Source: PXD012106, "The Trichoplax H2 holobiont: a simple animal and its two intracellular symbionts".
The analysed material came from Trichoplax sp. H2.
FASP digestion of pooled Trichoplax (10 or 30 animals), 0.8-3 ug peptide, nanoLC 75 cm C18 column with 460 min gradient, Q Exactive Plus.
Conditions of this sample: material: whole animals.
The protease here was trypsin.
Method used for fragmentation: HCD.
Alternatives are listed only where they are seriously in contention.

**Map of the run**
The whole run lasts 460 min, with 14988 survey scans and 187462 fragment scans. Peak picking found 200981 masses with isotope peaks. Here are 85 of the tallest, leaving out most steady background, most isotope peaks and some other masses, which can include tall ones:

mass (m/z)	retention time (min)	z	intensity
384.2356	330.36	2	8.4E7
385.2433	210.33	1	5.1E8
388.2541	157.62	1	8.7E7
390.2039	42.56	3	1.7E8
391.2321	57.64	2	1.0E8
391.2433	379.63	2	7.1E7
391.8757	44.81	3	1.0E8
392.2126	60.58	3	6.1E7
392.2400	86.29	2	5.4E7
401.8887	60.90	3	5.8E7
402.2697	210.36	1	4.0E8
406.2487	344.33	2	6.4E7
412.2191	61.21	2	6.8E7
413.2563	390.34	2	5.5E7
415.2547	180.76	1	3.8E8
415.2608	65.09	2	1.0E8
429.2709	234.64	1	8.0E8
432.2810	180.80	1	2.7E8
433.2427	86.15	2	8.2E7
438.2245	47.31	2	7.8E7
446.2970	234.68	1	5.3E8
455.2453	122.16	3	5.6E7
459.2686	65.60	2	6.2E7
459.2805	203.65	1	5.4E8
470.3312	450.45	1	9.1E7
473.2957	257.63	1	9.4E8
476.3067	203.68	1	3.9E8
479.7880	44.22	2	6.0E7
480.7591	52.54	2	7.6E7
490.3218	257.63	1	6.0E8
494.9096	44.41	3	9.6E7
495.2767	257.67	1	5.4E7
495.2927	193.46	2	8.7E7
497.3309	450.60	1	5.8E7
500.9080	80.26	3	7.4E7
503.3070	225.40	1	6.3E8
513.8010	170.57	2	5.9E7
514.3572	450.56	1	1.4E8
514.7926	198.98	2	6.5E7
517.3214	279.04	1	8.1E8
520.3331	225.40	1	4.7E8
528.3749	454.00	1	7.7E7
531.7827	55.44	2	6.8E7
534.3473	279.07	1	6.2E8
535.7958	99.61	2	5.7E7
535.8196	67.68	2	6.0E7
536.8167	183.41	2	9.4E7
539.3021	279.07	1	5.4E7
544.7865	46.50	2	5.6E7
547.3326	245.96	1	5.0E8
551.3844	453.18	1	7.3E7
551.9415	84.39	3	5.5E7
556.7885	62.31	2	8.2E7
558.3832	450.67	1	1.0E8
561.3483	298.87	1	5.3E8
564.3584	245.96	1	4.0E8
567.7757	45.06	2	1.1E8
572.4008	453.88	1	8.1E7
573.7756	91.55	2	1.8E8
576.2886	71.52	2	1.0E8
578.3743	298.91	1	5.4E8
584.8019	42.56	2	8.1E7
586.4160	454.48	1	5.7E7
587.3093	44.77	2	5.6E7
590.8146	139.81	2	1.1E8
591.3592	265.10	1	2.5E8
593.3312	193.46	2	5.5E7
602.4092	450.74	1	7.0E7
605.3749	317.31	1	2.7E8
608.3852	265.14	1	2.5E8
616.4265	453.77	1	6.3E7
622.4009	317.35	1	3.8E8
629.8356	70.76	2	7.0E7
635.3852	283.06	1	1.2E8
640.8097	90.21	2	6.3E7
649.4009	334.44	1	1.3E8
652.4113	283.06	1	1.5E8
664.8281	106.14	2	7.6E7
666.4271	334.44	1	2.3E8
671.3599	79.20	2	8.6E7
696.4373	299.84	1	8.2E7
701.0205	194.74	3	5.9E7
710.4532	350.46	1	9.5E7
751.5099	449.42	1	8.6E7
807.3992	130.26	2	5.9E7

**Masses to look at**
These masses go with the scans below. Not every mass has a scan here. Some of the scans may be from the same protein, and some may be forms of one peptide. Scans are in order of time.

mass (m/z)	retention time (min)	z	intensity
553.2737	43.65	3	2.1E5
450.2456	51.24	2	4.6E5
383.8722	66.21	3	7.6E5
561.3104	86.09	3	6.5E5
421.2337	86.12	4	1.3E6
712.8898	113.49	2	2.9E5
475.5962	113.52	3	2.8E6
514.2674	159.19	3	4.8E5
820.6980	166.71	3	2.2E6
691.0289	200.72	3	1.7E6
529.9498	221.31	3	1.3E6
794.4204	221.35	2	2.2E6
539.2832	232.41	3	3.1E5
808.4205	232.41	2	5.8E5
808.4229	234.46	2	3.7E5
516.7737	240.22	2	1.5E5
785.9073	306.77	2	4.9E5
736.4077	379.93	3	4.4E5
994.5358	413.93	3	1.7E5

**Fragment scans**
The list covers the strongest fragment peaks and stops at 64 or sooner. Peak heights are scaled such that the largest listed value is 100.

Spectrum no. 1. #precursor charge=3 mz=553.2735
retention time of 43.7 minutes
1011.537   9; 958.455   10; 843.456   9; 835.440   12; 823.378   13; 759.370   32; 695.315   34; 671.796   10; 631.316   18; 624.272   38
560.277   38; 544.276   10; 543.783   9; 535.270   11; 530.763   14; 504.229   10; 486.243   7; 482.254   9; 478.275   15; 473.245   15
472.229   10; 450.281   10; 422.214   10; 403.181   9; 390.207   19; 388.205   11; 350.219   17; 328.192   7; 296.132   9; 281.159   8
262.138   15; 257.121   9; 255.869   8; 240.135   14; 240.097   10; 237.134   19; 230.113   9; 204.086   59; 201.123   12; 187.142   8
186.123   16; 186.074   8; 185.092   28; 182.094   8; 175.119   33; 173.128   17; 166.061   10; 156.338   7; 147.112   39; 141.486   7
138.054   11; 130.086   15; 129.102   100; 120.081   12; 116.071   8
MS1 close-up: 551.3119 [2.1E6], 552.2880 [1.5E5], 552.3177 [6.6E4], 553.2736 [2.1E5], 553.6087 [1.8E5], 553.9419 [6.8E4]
Annotated peaks: y1+ (175.119); b2+ (237.134); b5-H2O++ (281.159); b3+ (350.219); y4+ (390.207); y8-H2O++ (403.181); a4+ (450.281); b8-H2O++ (473.245); b4+ (478.275); b8++ (482.254); y6-CH4SO+ (560.277); y6+ (624.272); y7-CH4SO+ (631.316); y7+ (695.315); y8-CH4SO+ (759.370); y8+ (823.378); b7+ (835.440)
Rank 1: VHLQTQQQASM[Oxidation]GASR
Certainty: 99%
Protein: Mitochondrial dicarboxylate carrier (TRIADDRAFT_21144, B3RMT7, Trichoplax adhaerens)

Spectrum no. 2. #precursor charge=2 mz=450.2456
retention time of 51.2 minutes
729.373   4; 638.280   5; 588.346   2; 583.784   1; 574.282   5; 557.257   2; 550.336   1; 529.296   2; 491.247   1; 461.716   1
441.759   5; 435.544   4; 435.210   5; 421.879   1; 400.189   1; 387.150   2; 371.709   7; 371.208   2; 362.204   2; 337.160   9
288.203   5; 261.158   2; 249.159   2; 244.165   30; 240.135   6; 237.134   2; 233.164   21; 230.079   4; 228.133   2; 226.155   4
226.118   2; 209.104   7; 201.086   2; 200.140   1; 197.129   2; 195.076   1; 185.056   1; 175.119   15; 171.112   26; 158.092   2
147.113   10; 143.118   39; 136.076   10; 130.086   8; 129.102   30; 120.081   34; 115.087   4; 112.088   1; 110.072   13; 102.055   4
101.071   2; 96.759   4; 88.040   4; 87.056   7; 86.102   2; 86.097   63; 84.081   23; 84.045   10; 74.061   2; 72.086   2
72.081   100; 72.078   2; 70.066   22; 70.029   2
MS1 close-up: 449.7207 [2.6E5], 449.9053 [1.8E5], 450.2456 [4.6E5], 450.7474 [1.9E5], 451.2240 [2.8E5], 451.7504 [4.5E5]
Annotated peaks: immonium P (70.066); immonium V (72.081); immonium E-H2O (84.045); immonium K-NH3 (84.081); immonium E (102.055); y1-H2O+ (129.102); y1-NH3+ (130.086); a2+ (143.118); y1+ (147.113); b2+ (171.112); int VP (197.129); int AE (201.086); y2-H2O+ (226.155); y2+ (244.165); int AEEG (387.150); y5+ (529.296); b6+ (557.257); y7+ (729.373)
Rank 1: VAAEEGVPK
Certainty: 99%
Protein: Mitochondrial dicarboxylate carrier (TRIADDRAFT_21144, B3RMT7, Trichoplax adhaerens)

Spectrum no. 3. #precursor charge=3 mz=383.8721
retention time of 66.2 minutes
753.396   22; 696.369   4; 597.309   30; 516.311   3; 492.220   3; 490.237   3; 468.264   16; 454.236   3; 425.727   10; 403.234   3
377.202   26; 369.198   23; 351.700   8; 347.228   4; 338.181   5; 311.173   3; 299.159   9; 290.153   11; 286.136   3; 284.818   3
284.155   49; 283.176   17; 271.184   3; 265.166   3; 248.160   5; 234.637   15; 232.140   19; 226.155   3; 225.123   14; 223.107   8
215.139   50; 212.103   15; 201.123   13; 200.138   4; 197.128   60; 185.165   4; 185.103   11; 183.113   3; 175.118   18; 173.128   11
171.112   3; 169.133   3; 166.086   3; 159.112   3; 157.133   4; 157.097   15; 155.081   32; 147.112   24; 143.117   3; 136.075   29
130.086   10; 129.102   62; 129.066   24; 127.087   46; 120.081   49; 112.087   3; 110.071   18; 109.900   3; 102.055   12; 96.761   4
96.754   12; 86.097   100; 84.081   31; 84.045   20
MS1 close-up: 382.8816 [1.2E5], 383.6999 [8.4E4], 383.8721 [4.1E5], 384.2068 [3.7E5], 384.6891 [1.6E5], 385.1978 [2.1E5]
Annotated peaks: immonium E-H2O (84.045); immonium L/I (86.097); a1+ (102.055); immonium H (110.071); immonium R-NH3 (112.087); int GP-CO (127.087); int GV-CO (129.102); int IG-CO (143.117); int GP (155.081); int GV (157.097); int IG (171.112); y1+ (175.118); y3++ (185.103); int GPG (212.103); a2+ (215.139); b2-H2O+ (225.123); y2+ (232.140); y4++ (234.637); y8+++ (284.155); y5-H2O++ (290.153); y5++ (299.159); int GPGV (311.173); y3+ (369.198); y7++ (377.202); y8++ (425.727); y4+ (468.264); y5+ (597.309); y6+ (696.369); y7+ (753.396)
Rank 1: EIGPGVEVHGR
Certainty: 99%
Protein: a variant or close relative of b(0,+)-type amino acid transporter 1 (TRIADDRAFT_35818, B3RV89, Trichoplax adhaerens)

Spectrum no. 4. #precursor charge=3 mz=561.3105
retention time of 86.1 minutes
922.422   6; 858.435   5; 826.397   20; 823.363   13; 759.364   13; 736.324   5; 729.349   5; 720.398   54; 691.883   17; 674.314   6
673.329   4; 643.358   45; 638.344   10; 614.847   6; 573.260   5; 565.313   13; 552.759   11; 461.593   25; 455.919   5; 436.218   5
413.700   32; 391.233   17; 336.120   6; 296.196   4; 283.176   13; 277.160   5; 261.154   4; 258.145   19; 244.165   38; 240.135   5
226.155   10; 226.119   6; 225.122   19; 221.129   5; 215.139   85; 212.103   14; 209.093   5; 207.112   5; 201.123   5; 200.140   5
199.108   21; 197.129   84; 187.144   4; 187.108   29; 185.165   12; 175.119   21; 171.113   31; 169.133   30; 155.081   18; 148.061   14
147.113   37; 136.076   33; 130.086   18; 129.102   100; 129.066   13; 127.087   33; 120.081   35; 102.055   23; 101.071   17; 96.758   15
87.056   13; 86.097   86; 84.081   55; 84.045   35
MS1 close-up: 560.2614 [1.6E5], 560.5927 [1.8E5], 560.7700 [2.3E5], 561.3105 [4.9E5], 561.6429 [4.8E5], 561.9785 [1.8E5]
Annotated peaks: immonium E-H2O (84.045); immonium K-NH3 (84.081); immonium L/I (86.097); a1+ (102.055); y1-H2O+ (129.102); y1-NH3+ (130.086); y1+ (147.113); int GPG (212.103); a2+ (215.139); b2-H2O+ (225.122); y2-H2O+ (258.145); b5-H2O+ (436.218); y12+++ (461.593); y9++ (565.313); y10++ (614.847); y11++ (643.358); y12++ (691.883); y13++ (720.398)
Rank 1: EIGPGVEIREPTKEK
Certainty: 90%
Protein: b(0,+)-type amino acid transporter 1 (TRIADDRAFT_35818, B3RV89, Trichoplax adhaerens)

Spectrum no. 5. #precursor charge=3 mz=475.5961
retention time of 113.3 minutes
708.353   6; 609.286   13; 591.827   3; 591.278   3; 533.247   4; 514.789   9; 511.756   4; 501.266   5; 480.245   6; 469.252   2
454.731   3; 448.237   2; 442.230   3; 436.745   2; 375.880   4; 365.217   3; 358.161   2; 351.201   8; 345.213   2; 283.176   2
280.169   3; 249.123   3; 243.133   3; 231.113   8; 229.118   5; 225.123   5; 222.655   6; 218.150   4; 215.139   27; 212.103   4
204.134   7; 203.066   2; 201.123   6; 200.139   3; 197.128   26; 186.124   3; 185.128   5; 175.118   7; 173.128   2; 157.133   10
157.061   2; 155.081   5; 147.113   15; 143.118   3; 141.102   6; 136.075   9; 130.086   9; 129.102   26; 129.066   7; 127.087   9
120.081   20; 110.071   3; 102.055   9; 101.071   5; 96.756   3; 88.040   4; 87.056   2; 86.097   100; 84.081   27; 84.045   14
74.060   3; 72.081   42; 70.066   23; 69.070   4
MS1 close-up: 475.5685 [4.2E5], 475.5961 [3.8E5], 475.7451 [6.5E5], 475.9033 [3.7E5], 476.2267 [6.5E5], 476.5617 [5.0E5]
Relative to scan 4, the neutral mass is about 257.14 Da lighter. Recurring here: scan 4's y1+. Moved by the same mass, divided by the ion's charge: that scan's y9++ to 436.745 (y7++ here), y11++ to 514.789 (y9++ here), y12+++ to 375.880 (y10+++ here), y13++ to 591.827 (y11++ here).
Annotated peaks: immonium P (70.066); immonium V (72.081); y1++ (74.060); immonium E-H2O (84.045); immonium K-NH3 (84.081); immonium L/I (86.097); a1+ (102.055); int GP-CO (127.087); y1-H2O+ (129.102); y1-NH3+ (130.086); y1+ (147.113); int GP (155.081); int GPG (212.103); a2+ (215.139); b2-H2O+ (225.123); y4-NH3++ (229.118); b2+ (243.133); y3+ (345.213); y10+++ (375.880); y7++ (436.745); y9++ (514.789); y11++ (591.827)
Rank 1: EIGPGVEIREPTK
Certainty: 90%
Protein: b(0,+)-type amino acid transporter 1 (TRIADDRAFT_35818, B3RV89, Trichoplax adhaerens)

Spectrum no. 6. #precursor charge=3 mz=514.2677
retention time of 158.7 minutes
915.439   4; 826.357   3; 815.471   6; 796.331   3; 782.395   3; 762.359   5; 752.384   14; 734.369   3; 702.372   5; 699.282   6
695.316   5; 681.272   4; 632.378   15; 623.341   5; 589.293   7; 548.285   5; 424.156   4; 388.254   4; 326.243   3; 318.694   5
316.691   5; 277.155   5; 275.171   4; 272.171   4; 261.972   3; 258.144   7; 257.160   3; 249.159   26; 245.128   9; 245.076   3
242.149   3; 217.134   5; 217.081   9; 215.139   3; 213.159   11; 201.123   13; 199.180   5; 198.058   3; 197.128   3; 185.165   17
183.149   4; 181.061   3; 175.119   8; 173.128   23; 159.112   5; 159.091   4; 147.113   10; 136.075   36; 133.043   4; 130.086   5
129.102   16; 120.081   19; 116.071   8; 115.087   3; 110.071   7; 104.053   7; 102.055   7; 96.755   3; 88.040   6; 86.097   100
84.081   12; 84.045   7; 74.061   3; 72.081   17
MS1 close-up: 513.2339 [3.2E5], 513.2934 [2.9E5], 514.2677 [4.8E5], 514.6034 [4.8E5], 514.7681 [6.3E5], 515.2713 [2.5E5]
Annotated peaks: y1++ (74.061); immonium Q-NH3 (84.045); immonium K-NH3 (84.081); immonium L/I (86.097); immonium D (88.040); immonium H (110.071); immonium F (120.081); y1-H2O+ (129.102); y1-NH3+ (130.086); y1+ (147.113); y2-H2O+ (257.160); y2-NH3+ (258.144); y2+ (275.171); y5++ (316.691); y3+ (388.254); int HGND (424.156); y5+ (632.378); b6-H2O+ (681.272); b6+ (699.282); b7+ (796.331)
Rank 1: FQHGNDPLPFIQK
Certainty: 99%
Protein: Mitochondrial dicarboxylate carrier (TRIADDRAFT_21144, B3RMT7, Trichoplax adhaerens)

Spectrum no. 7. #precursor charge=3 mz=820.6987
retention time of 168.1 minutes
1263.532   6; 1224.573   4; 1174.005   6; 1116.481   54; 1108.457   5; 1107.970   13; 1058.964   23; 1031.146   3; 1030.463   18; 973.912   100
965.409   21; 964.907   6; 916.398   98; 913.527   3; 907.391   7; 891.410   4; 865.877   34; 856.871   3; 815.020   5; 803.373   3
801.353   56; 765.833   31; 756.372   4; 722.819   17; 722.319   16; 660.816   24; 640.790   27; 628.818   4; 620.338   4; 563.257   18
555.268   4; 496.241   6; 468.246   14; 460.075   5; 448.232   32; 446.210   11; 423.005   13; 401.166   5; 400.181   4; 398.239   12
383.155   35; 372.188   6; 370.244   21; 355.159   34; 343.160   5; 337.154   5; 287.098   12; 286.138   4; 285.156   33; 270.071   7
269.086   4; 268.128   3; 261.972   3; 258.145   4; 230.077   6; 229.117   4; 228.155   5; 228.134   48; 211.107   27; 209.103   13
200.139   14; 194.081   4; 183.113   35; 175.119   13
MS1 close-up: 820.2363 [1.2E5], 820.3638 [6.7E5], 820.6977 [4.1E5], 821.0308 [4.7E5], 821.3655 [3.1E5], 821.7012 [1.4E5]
Annotated peaks: none
Rank 1: none found

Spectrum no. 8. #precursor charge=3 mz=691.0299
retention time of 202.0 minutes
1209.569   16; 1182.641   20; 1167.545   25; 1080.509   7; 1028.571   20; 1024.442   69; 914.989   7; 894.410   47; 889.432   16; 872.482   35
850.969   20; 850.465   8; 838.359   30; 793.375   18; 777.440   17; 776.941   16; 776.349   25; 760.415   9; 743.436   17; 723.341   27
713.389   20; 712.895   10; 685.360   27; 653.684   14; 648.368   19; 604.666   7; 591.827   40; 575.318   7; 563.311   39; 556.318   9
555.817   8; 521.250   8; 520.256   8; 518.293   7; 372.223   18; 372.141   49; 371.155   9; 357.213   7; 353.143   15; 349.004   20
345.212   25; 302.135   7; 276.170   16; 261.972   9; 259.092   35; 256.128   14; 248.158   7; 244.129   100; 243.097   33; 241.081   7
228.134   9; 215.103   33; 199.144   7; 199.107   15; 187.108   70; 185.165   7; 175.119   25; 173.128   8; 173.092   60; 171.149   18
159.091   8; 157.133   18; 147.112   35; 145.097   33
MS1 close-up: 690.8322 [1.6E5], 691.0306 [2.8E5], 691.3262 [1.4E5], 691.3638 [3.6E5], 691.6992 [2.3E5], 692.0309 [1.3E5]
Relative to scan 5, the neutral mass is about 646.30 Da heavier. Recurring here: scan 5's y1+, y3+ and y11++. Moved by the same mass: scan 5's b2+ to 889.432 (b7+ here).
Annotated peaks: y1+ (147.112); a2+ (215.103); b2+ (243.097); y2+ (248.158); y3+ (345.212); b3+ (372.141); y6++ (372.223); int FKEI (518.293); y10++ (563.311); y11++ (591.827); y12++ (648.368); prec-NH3+++ (685.360); y13++ (712.895); y6+ (743.436); b6+ (776.349); y14++ (776.941); y14++ isotope (777.440); y15++ (850.465); y7+ (872.482); b7+ (889.432); y16++ (914.989); y9+ (1028.571); y11+ (1182.641)
Rank 1: [Acetyl]-AEEFKEIGPGVEIREPTK
Certainty: 99%
Protein: b(0,+)-type amino acid transporter 1 (TRIADDRAFT_35818, B3RV89, Trichoplax adhaerens)
Probably mixed in: TAAIWDFESGQR [z=2] - b2+ (173.092); y1+ (175.119); b3+ (244.129); b4+ (357.213); y6+ (723.341); y8+ (1024.442)

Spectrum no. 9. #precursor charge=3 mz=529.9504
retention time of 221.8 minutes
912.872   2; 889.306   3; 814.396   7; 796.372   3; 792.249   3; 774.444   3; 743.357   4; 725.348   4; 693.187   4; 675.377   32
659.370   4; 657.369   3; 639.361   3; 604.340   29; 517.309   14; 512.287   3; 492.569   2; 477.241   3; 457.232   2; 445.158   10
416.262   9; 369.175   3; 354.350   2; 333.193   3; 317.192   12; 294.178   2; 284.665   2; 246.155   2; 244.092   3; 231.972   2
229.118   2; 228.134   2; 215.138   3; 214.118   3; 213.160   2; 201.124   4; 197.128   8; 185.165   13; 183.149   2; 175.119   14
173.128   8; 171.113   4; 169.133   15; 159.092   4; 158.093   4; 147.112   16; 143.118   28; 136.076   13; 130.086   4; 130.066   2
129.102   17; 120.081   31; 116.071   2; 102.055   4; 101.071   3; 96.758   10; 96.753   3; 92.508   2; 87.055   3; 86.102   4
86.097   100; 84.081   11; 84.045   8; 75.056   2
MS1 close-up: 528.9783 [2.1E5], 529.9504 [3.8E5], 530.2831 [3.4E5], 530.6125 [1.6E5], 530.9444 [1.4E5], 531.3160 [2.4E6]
Annotated peaks: immonium Q-NH3 (84.045); immonium L/I (86.097); a1+ (101.071); int AV-CO (143.118); y1-NH3+ (158.093); int AV (171.113); int TV-CO (173.128); y1+ (175.119); int TV (201.124); int DI (229.118); b2+ (244.092); y2+ (246.155); y3+ (317.192); y4+ (416.262); int DILD (457.232); y5+ (517.309); y6+ (604.340); y7-H2O+ (657.369); y7+ (675.377); b7-H2O+ (725.348); b7+ (743.357); y8+ (774.444); b8+ (814.396)
Rank 1: QDILDSAAVASTVAAR
Certainty: 99%
Protein: b(0,+)-type amino acid transporter 1 (TRIADDRAFT_35818, B3RV89, Trichoplax adhaerens)

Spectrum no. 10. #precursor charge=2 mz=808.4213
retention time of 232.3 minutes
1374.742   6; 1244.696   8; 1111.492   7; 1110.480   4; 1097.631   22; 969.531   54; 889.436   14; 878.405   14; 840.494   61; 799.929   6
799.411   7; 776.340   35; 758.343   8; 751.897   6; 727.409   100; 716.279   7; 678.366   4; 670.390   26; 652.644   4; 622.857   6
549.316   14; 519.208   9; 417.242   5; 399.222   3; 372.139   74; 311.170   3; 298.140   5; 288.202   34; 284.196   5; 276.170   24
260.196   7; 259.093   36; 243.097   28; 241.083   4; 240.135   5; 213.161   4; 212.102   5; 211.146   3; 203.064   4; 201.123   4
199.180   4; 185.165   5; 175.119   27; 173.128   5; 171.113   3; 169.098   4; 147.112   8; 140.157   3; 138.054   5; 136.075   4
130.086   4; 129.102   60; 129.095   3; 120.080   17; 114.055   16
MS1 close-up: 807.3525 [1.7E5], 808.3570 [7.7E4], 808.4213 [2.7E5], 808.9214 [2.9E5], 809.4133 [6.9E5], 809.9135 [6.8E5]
Compared with scan 8, this peptide measures about 455.24 Da lighter. Shared peaks include scan 8's b2+, b3+, b6+ and b7+. Moved by the same mass, divided by the ion's charge: scan 8's y6+ to 288.202 (y2+ here), y7+ to 417.242 (y3+ here), y11+ to 727.409 (y7+ here), y14++ to 549.316 (y10++ here), y15++ to 622.857 (y11++ here).
Annotated peaks: b1+ (114.055); immonium F (120.080); int IG (171.113); y1+ (175.119); int GPG (212.102); int EE-H2O (241.083); b2+ (243.097); int EE (259.093); int FK (276.170); y2+ (288.202); int GPGV (311.170); b3+ (372.139); int GVEI (399.222); y3+ (417.242); b4+ (519.208); y10++ (549.316); y11++ (622.857); y6+ (670.390); y12-H2O++ (678.366); y7+ (727.409); y13++ (751.897); b6-H2O+ (758.343); b6+ (776.340); prec-H2O++ (799.411); y8+ (840.494); b7+ (889.436); y9+ (969.531); y10+ (1097.631); y11+ (1244.696)
Rank 1: [Acetyl]-AEEFKEIGPGVEIR
Certainty: 99%
Protein: b(0,+)-type amino acid transporter 1 (TRIADDRAFT_35818, B3RV89, Trichoplax adhaerens)

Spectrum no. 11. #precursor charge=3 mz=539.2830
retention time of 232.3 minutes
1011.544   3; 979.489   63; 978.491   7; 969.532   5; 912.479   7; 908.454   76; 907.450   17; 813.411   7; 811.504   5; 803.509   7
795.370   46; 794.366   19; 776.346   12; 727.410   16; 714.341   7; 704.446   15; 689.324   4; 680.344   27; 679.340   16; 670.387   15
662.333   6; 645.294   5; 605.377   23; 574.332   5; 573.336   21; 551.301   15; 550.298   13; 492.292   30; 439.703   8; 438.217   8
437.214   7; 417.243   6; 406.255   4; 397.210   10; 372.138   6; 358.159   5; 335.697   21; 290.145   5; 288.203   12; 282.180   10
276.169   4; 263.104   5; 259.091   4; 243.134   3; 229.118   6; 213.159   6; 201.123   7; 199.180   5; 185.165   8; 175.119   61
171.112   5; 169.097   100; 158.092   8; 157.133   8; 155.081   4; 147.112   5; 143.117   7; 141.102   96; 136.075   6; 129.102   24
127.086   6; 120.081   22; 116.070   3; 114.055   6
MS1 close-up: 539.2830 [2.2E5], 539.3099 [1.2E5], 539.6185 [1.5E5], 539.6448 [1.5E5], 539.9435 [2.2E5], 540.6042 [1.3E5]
The same neutral mass as scan 10, at another charge and at about the same time. Recurring here: scan 10's b3+, b6+, y1+, y2+, y3+, y6+, y7+ and y9+.
Annotated peaks: b1+ (114.055); immonium F (120.081); y1-NH3+ (158.092); y1+ (175.119); y2+ (288.203); y6++ (335.697); b3+ (372.138); int EIGP (397.210); y3+ (417.243); y5+ (573.336); y6+ (670.387); y7+ (727.410); b6+ (776.346); y9+ (969.532)
Rank 1: [Acetyl]-AEEFKEIGPGVEIR
Certainty: 99%
Protein: b(0,+)-type amino acid transporter 1 (TRIADDRAFT_35818, B3RV89, Trichoplax adhaerens)
Probably mixed in: LKNENDVVVLGLFR [z=3] - y4+ (492.292); y5+ (605.377); y6+ (704.446); b6+ (714.341); y7+ (803.509); b7+ (813.411); b8+ (912.479); b9+ (1011.544)

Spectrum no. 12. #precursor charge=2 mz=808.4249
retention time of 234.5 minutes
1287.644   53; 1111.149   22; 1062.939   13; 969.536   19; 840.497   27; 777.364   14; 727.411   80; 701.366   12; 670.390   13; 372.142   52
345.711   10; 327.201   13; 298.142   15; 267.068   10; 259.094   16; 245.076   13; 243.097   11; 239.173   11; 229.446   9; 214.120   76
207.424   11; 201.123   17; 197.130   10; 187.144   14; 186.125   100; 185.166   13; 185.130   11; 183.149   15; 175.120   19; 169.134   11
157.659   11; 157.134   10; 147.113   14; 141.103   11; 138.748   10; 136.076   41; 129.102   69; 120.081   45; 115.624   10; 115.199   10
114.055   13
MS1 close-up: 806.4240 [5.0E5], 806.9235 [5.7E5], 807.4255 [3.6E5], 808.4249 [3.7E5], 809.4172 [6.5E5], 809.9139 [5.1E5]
The same precursor as scan 10, but 2 min later. Shared peaks include scan 10's b1+, b2+, b3+, y1+, y6+, y7+, y8+ and y9+.
Annotated peaks: b1+ (114.055); immonium F (120.081); y1+ (175.120); b2+ (243.097); b3+ (372.142); y6+ (670.390); y7+ (727.411); y8+ (840.497); y9+ (969.536)
Rank 1: [Acetyl]-AEEFKEIGPGVEIR
Certainty: 90%
Protein: b(0,+)-type amino acid transporter 1 (TRIADDRAFT_35818, B3RV89, Trichoplax adhaerens)

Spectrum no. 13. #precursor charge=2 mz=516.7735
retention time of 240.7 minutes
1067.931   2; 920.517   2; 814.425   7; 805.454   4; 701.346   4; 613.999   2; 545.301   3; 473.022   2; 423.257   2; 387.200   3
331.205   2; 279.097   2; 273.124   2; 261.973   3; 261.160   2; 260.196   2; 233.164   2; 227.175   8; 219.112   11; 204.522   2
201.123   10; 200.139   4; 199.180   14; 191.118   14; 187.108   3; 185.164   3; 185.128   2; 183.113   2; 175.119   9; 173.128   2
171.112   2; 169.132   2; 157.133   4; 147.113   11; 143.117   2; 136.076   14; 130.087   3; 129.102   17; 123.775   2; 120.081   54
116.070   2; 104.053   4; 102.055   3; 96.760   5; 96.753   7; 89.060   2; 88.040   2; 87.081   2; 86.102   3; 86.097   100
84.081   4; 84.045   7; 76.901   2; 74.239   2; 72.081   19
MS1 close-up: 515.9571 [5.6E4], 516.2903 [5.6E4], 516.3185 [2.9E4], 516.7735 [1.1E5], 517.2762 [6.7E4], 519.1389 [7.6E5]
Annotated peaks: immonium K-NH3 (84.081); immonium L/I (86.097); immonium D (88.040); immonium F (120.081); y1-H2O+ (129.102); y1-NH3+ (130.087); immonium Y (136.076); y1+ (147.113); int AI-CO (157.133); int AI (185.128); a2+ (191.118); b2+ (219.112); y2+ (260.196); int YD (279.097); y3+ (423.257); y5+ (701.346); y6+ (814.425)
Rank 1: FAIYDYLK
Certainty: 98%
Protein: Mitochondrial dicarboxylate carrier (TRIADDRAFT_21144, B3RMT7, Trichoplax adhaerens)

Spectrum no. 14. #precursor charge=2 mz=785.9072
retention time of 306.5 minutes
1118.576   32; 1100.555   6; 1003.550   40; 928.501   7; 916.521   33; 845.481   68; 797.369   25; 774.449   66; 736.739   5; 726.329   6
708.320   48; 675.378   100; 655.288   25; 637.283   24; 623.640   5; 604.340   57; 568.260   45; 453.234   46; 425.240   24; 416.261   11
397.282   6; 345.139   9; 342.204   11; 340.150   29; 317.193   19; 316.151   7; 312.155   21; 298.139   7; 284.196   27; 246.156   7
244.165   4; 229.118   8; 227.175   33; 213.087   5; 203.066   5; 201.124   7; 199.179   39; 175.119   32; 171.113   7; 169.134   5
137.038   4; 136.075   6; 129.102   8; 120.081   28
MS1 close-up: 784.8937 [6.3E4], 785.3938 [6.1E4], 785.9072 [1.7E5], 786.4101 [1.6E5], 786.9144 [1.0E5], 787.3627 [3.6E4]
Compared with scan 9, the neutral mass is about 17.03 Da lighter. Shared peaks include that scan's y1+, y2+, y3+, y4+, y6+, y7+ and y8+. Moved by the same mass: scan 9's b7+ to 726.329, b8+ to 797.369.
Annotated peaks: int AV (171.113); y1+ (175.119); int IL-CO (199.179); int TV (201.124); int DS (203.066); int IL (227.175); int DI (229.118); y2+ (246.156); int LDS-H2O (298.139); a3+ (312.155); int LDS (316.151); y3+ (317.193); b3+ (340.150); int DIL (342.204); int DSAA (345.139); y4+ (416.261); a4+ (425.240); b4+ (453.234); b5+ (568.260); y6+ (604.340); b6-H2O+ (637.283); b6+ (655.288); y7+ (675.378); b7-H2O+ (708.320); b7+ (726.329); y8+ (774.449); b8+ (797.369); y9+ (845.481); y10+ (916.521); y11+ (1003.550); y12+ (1118.576)
Rank 1: [Gln->pyro-Glu]-QDILDSAAVASTVAAR
Certainty: 99%
Protein: b(0,+)-type amino acid transporter 1 (TRIADDRAFT_35818, B3RV89, Trichoplax adhaerens)

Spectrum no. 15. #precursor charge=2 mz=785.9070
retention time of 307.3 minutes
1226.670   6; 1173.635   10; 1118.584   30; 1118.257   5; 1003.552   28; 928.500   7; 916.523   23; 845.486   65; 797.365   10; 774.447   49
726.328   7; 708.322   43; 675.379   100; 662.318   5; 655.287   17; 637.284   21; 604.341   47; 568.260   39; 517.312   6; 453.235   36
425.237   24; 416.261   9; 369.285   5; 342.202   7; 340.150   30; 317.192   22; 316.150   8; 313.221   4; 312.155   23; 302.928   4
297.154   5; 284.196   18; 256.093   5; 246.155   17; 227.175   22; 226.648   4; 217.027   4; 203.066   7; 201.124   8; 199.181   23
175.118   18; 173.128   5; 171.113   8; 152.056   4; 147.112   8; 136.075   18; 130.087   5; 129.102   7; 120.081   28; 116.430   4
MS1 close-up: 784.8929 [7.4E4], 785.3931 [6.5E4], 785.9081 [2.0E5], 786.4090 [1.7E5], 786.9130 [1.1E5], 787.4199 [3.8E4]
Same precursor as scan 14. Recurring here: scan 14's y4+, y6+, y7+, y8+, y9+, y10+, y11+ and y12+.
Annotated peaks: int AV (171.113); int TV-CO (173.128); y1+ (175.118); int IL-CO (199.181); int TV (201.124); int DS (203.066); int IL (227.175); y2+ (246.155); a3+ (312.155); int LDS (316.150); y3+ (317.192); b3+ (340.150); int DIL (342.202); y4+ (416.261); a4+ (425.237); b4+ (453.235); y5+ (517.312); b5+ (568.260); y6+ (604.341); b6-H2O+ (637.284); b6+ (655.287); y7+ (675.379); b7-H2O+ (708.322); b7+ (726.328); y8+ (774.447); b8+ (797.365); y9+ (845.486); y10+ (916.523); y11+ (1003.552); y12+ (1118.584)
Rank 1: [Gln->pyro-Glu]-QDILDSAAVASTVAAR
Certainty: 99%
Protein: b(0,+)-type amino acid transporter 1 (TRIADDRAFT_35818, B3RV89, Trichoplax adhaerens)

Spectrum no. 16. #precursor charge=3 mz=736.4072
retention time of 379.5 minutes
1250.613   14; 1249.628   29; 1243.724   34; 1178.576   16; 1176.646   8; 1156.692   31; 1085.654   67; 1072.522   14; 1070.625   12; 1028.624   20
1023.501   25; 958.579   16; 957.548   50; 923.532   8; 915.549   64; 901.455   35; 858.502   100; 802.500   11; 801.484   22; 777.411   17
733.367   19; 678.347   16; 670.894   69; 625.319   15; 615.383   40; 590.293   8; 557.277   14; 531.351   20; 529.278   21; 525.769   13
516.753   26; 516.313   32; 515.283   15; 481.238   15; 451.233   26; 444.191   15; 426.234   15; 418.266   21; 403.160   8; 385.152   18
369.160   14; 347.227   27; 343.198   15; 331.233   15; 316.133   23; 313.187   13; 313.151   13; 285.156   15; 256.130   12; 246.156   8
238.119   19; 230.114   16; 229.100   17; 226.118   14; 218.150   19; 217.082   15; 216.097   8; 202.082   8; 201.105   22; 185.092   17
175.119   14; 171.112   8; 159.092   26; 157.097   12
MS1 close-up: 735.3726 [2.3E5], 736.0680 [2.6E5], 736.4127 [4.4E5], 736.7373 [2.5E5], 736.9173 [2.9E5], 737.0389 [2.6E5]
Annotated peaks: b2+ (171.112); y1+ (175.119); y8++ (451.233); y6+ (733.367); y8+ (901.455); b12+ (923.532); y10+ (1072.522)
Rank 1: IGIAAVGGAVGGIVGNPADMVNVR
Certainty: 90%
Protein: Mitochondrial dicarboxylate carrier (TRIADDRAFT_21144, B3RMT7, Trichoplax adhaerens)

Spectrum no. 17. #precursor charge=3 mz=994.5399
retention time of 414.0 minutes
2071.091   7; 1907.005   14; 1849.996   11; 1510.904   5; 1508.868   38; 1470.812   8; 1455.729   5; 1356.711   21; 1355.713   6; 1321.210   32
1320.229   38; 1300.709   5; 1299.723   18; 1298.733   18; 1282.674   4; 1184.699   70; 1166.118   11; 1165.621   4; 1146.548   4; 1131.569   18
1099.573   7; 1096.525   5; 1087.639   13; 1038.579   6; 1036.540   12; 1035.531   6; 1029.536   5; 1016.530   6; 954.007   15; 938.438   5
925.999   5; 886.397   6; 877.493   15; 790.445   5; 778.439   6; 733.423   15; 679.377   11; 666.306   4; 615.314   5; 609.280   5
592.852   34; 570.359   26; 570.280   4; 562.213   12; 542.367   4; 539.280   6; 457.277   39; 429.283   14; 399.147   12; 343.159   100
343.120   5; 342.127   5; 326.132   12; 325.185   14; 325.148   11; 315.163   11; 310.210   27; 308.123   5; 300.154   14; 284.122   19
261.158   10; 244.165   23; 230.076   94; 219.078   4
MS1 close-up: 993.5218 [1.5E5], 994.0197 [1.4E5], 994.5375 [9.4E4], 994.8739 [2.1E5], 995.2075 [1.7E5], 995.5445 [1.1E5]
Annotated peaks: b2+ (230.076); int IF (261.158); int GPE (284.122); int IPV (310.210); a3+ (315.163); b3-H2O+ (325.148); int PIN (325.185); b3-NH3+ (326.132); int PED (342.127); b3+ (343.159); int GPED (399.147); int PVIF (457.277); b5+ (539.280); int PVIFI (570.359); y10++ (592.852); int PEDPIN (666.306); y5+ (679.377); int PVIFIY (733.423); y6+ (778.439); y7+ (877.493); y17++ (954.007); y18++ (1035.531); y9+ (1087.639); y20++ (1165.621); y20++ isotope (1166.118); y10+ (1184.699); y11+ (1298.733); y23++ (1320.229); b13-H2O+ (1455.729); y13+ (1508.868); y16+ (1849.996); y17+ (1907.005)
Rank 1: NDIPVIFIYGPEDPINPPIVVQEFKK
Certainty: 99%
Protein: AB hydrolase-1 domain-containing protein (TRIADDRAFT_55848, B3RW12, Trichoplax adhaerens)

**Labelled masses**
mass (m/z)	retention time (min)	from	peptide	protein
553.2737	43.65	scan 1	VHLQTQQQASM[Oxidation]GASR	Mitochondrial dicarboxylate carrier (B3RMT7)
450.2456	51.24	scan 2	VAAEEGVPK	Mitochondrial dicarboxylate carrier (B3RMT7)
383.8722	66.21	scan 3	EIGPGVEVHGR	a variant or close relative of b(0,+)-type amino acid transporter 1 (B3RV89)
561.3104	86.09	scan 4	EIGPGVEIREPTKEK	b(0,+)-type amino acid transporter 1 (B3RV89)
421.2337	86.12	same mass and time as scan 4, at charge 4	EIGPGVEIREPTKEK	b(0,+)-type amino acid transporter 1 (B3RV89)
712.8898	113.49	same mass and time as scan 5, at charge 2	EIGPGVEIREPTK	b(0,+)-type amino acid transporter 1 (B3RV89)
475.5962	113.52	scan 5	EIGPGVEIREPTK	b(0,+)-type amino acid transporter 1 (B3RV89)
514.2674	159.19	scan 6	FQHGNDPLPFIQK	Mitochondrial dicarboxylate carrier (B3RMT7)
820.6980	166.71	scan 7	unassigned	-
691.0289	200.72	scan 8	[Acetyl]-AEEFKEIGPGVEIREPTK	b(0,+)-type amino acid transporter 1 (B3RV89)
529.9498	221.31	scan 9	QDILDSAAVASTVAAR	b(0,+)-type amino acid transporter 1 (B3RV89)
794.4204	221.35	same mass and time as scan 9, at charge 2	QDILDSAAVASTVAAR	b(0,+)-type amino acid transporter 1 (B3RV89)
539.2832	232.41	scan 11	[Acetyl]-AEEFKEIGPGVEIR	b(0,+)-type amino acid transporter 1 (B3RV89)
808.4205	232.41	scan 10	[Acetyl]-AEEFKEIGPGVEIR	b(0,+)-type amino acid transporter 1 (B3RV89)
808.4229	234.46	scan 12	[Acetyl]-AEEFKEIGPGVEIR	b(0,+)-type amino acid transporter 1 (B3RV89)
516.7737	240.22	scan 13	FAIYDYLK	Mitochondrial dicarboxylate carrier (B3RMT7)
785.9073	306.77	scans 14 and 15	[Gln->pyro-Glu]-QDILDSAAVASTVAAR	b(0,+)-type amino acid transporter 1 (B3RV89)
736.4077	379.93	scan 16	IGIAAVGGAVGGIVGNPADMVNVR	Mitochondrial dicarboxylate carrier (B3RMT7)
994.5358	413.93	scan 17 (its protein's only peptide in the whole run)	NDIPVIFIYGPEDPINPPIVVQEFKK	AB hydrolase-1 domain-containing protein (B3RW12) (rests on one peptide)

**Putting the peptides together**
- Scans 1, 2, 6, 13 and 16: 5 peptides of Mitochondrial dicarboxylate carrier (TRIADDRAFT_21144, B3RMT7, Trichoplax adhaerens). These scans cover residues 34-48, 81-88, 91-127 and 152-160 of its 290 residues.
- Scans 3, 4, 5, 8, 9, 10, 11, 12, 14 and 15: 6 peptides of b(0,+)-type amino acid transporter 1 (TRIADDRAFT_35818, B3RV89, Trichoplax adhaerens) or of its close relatives.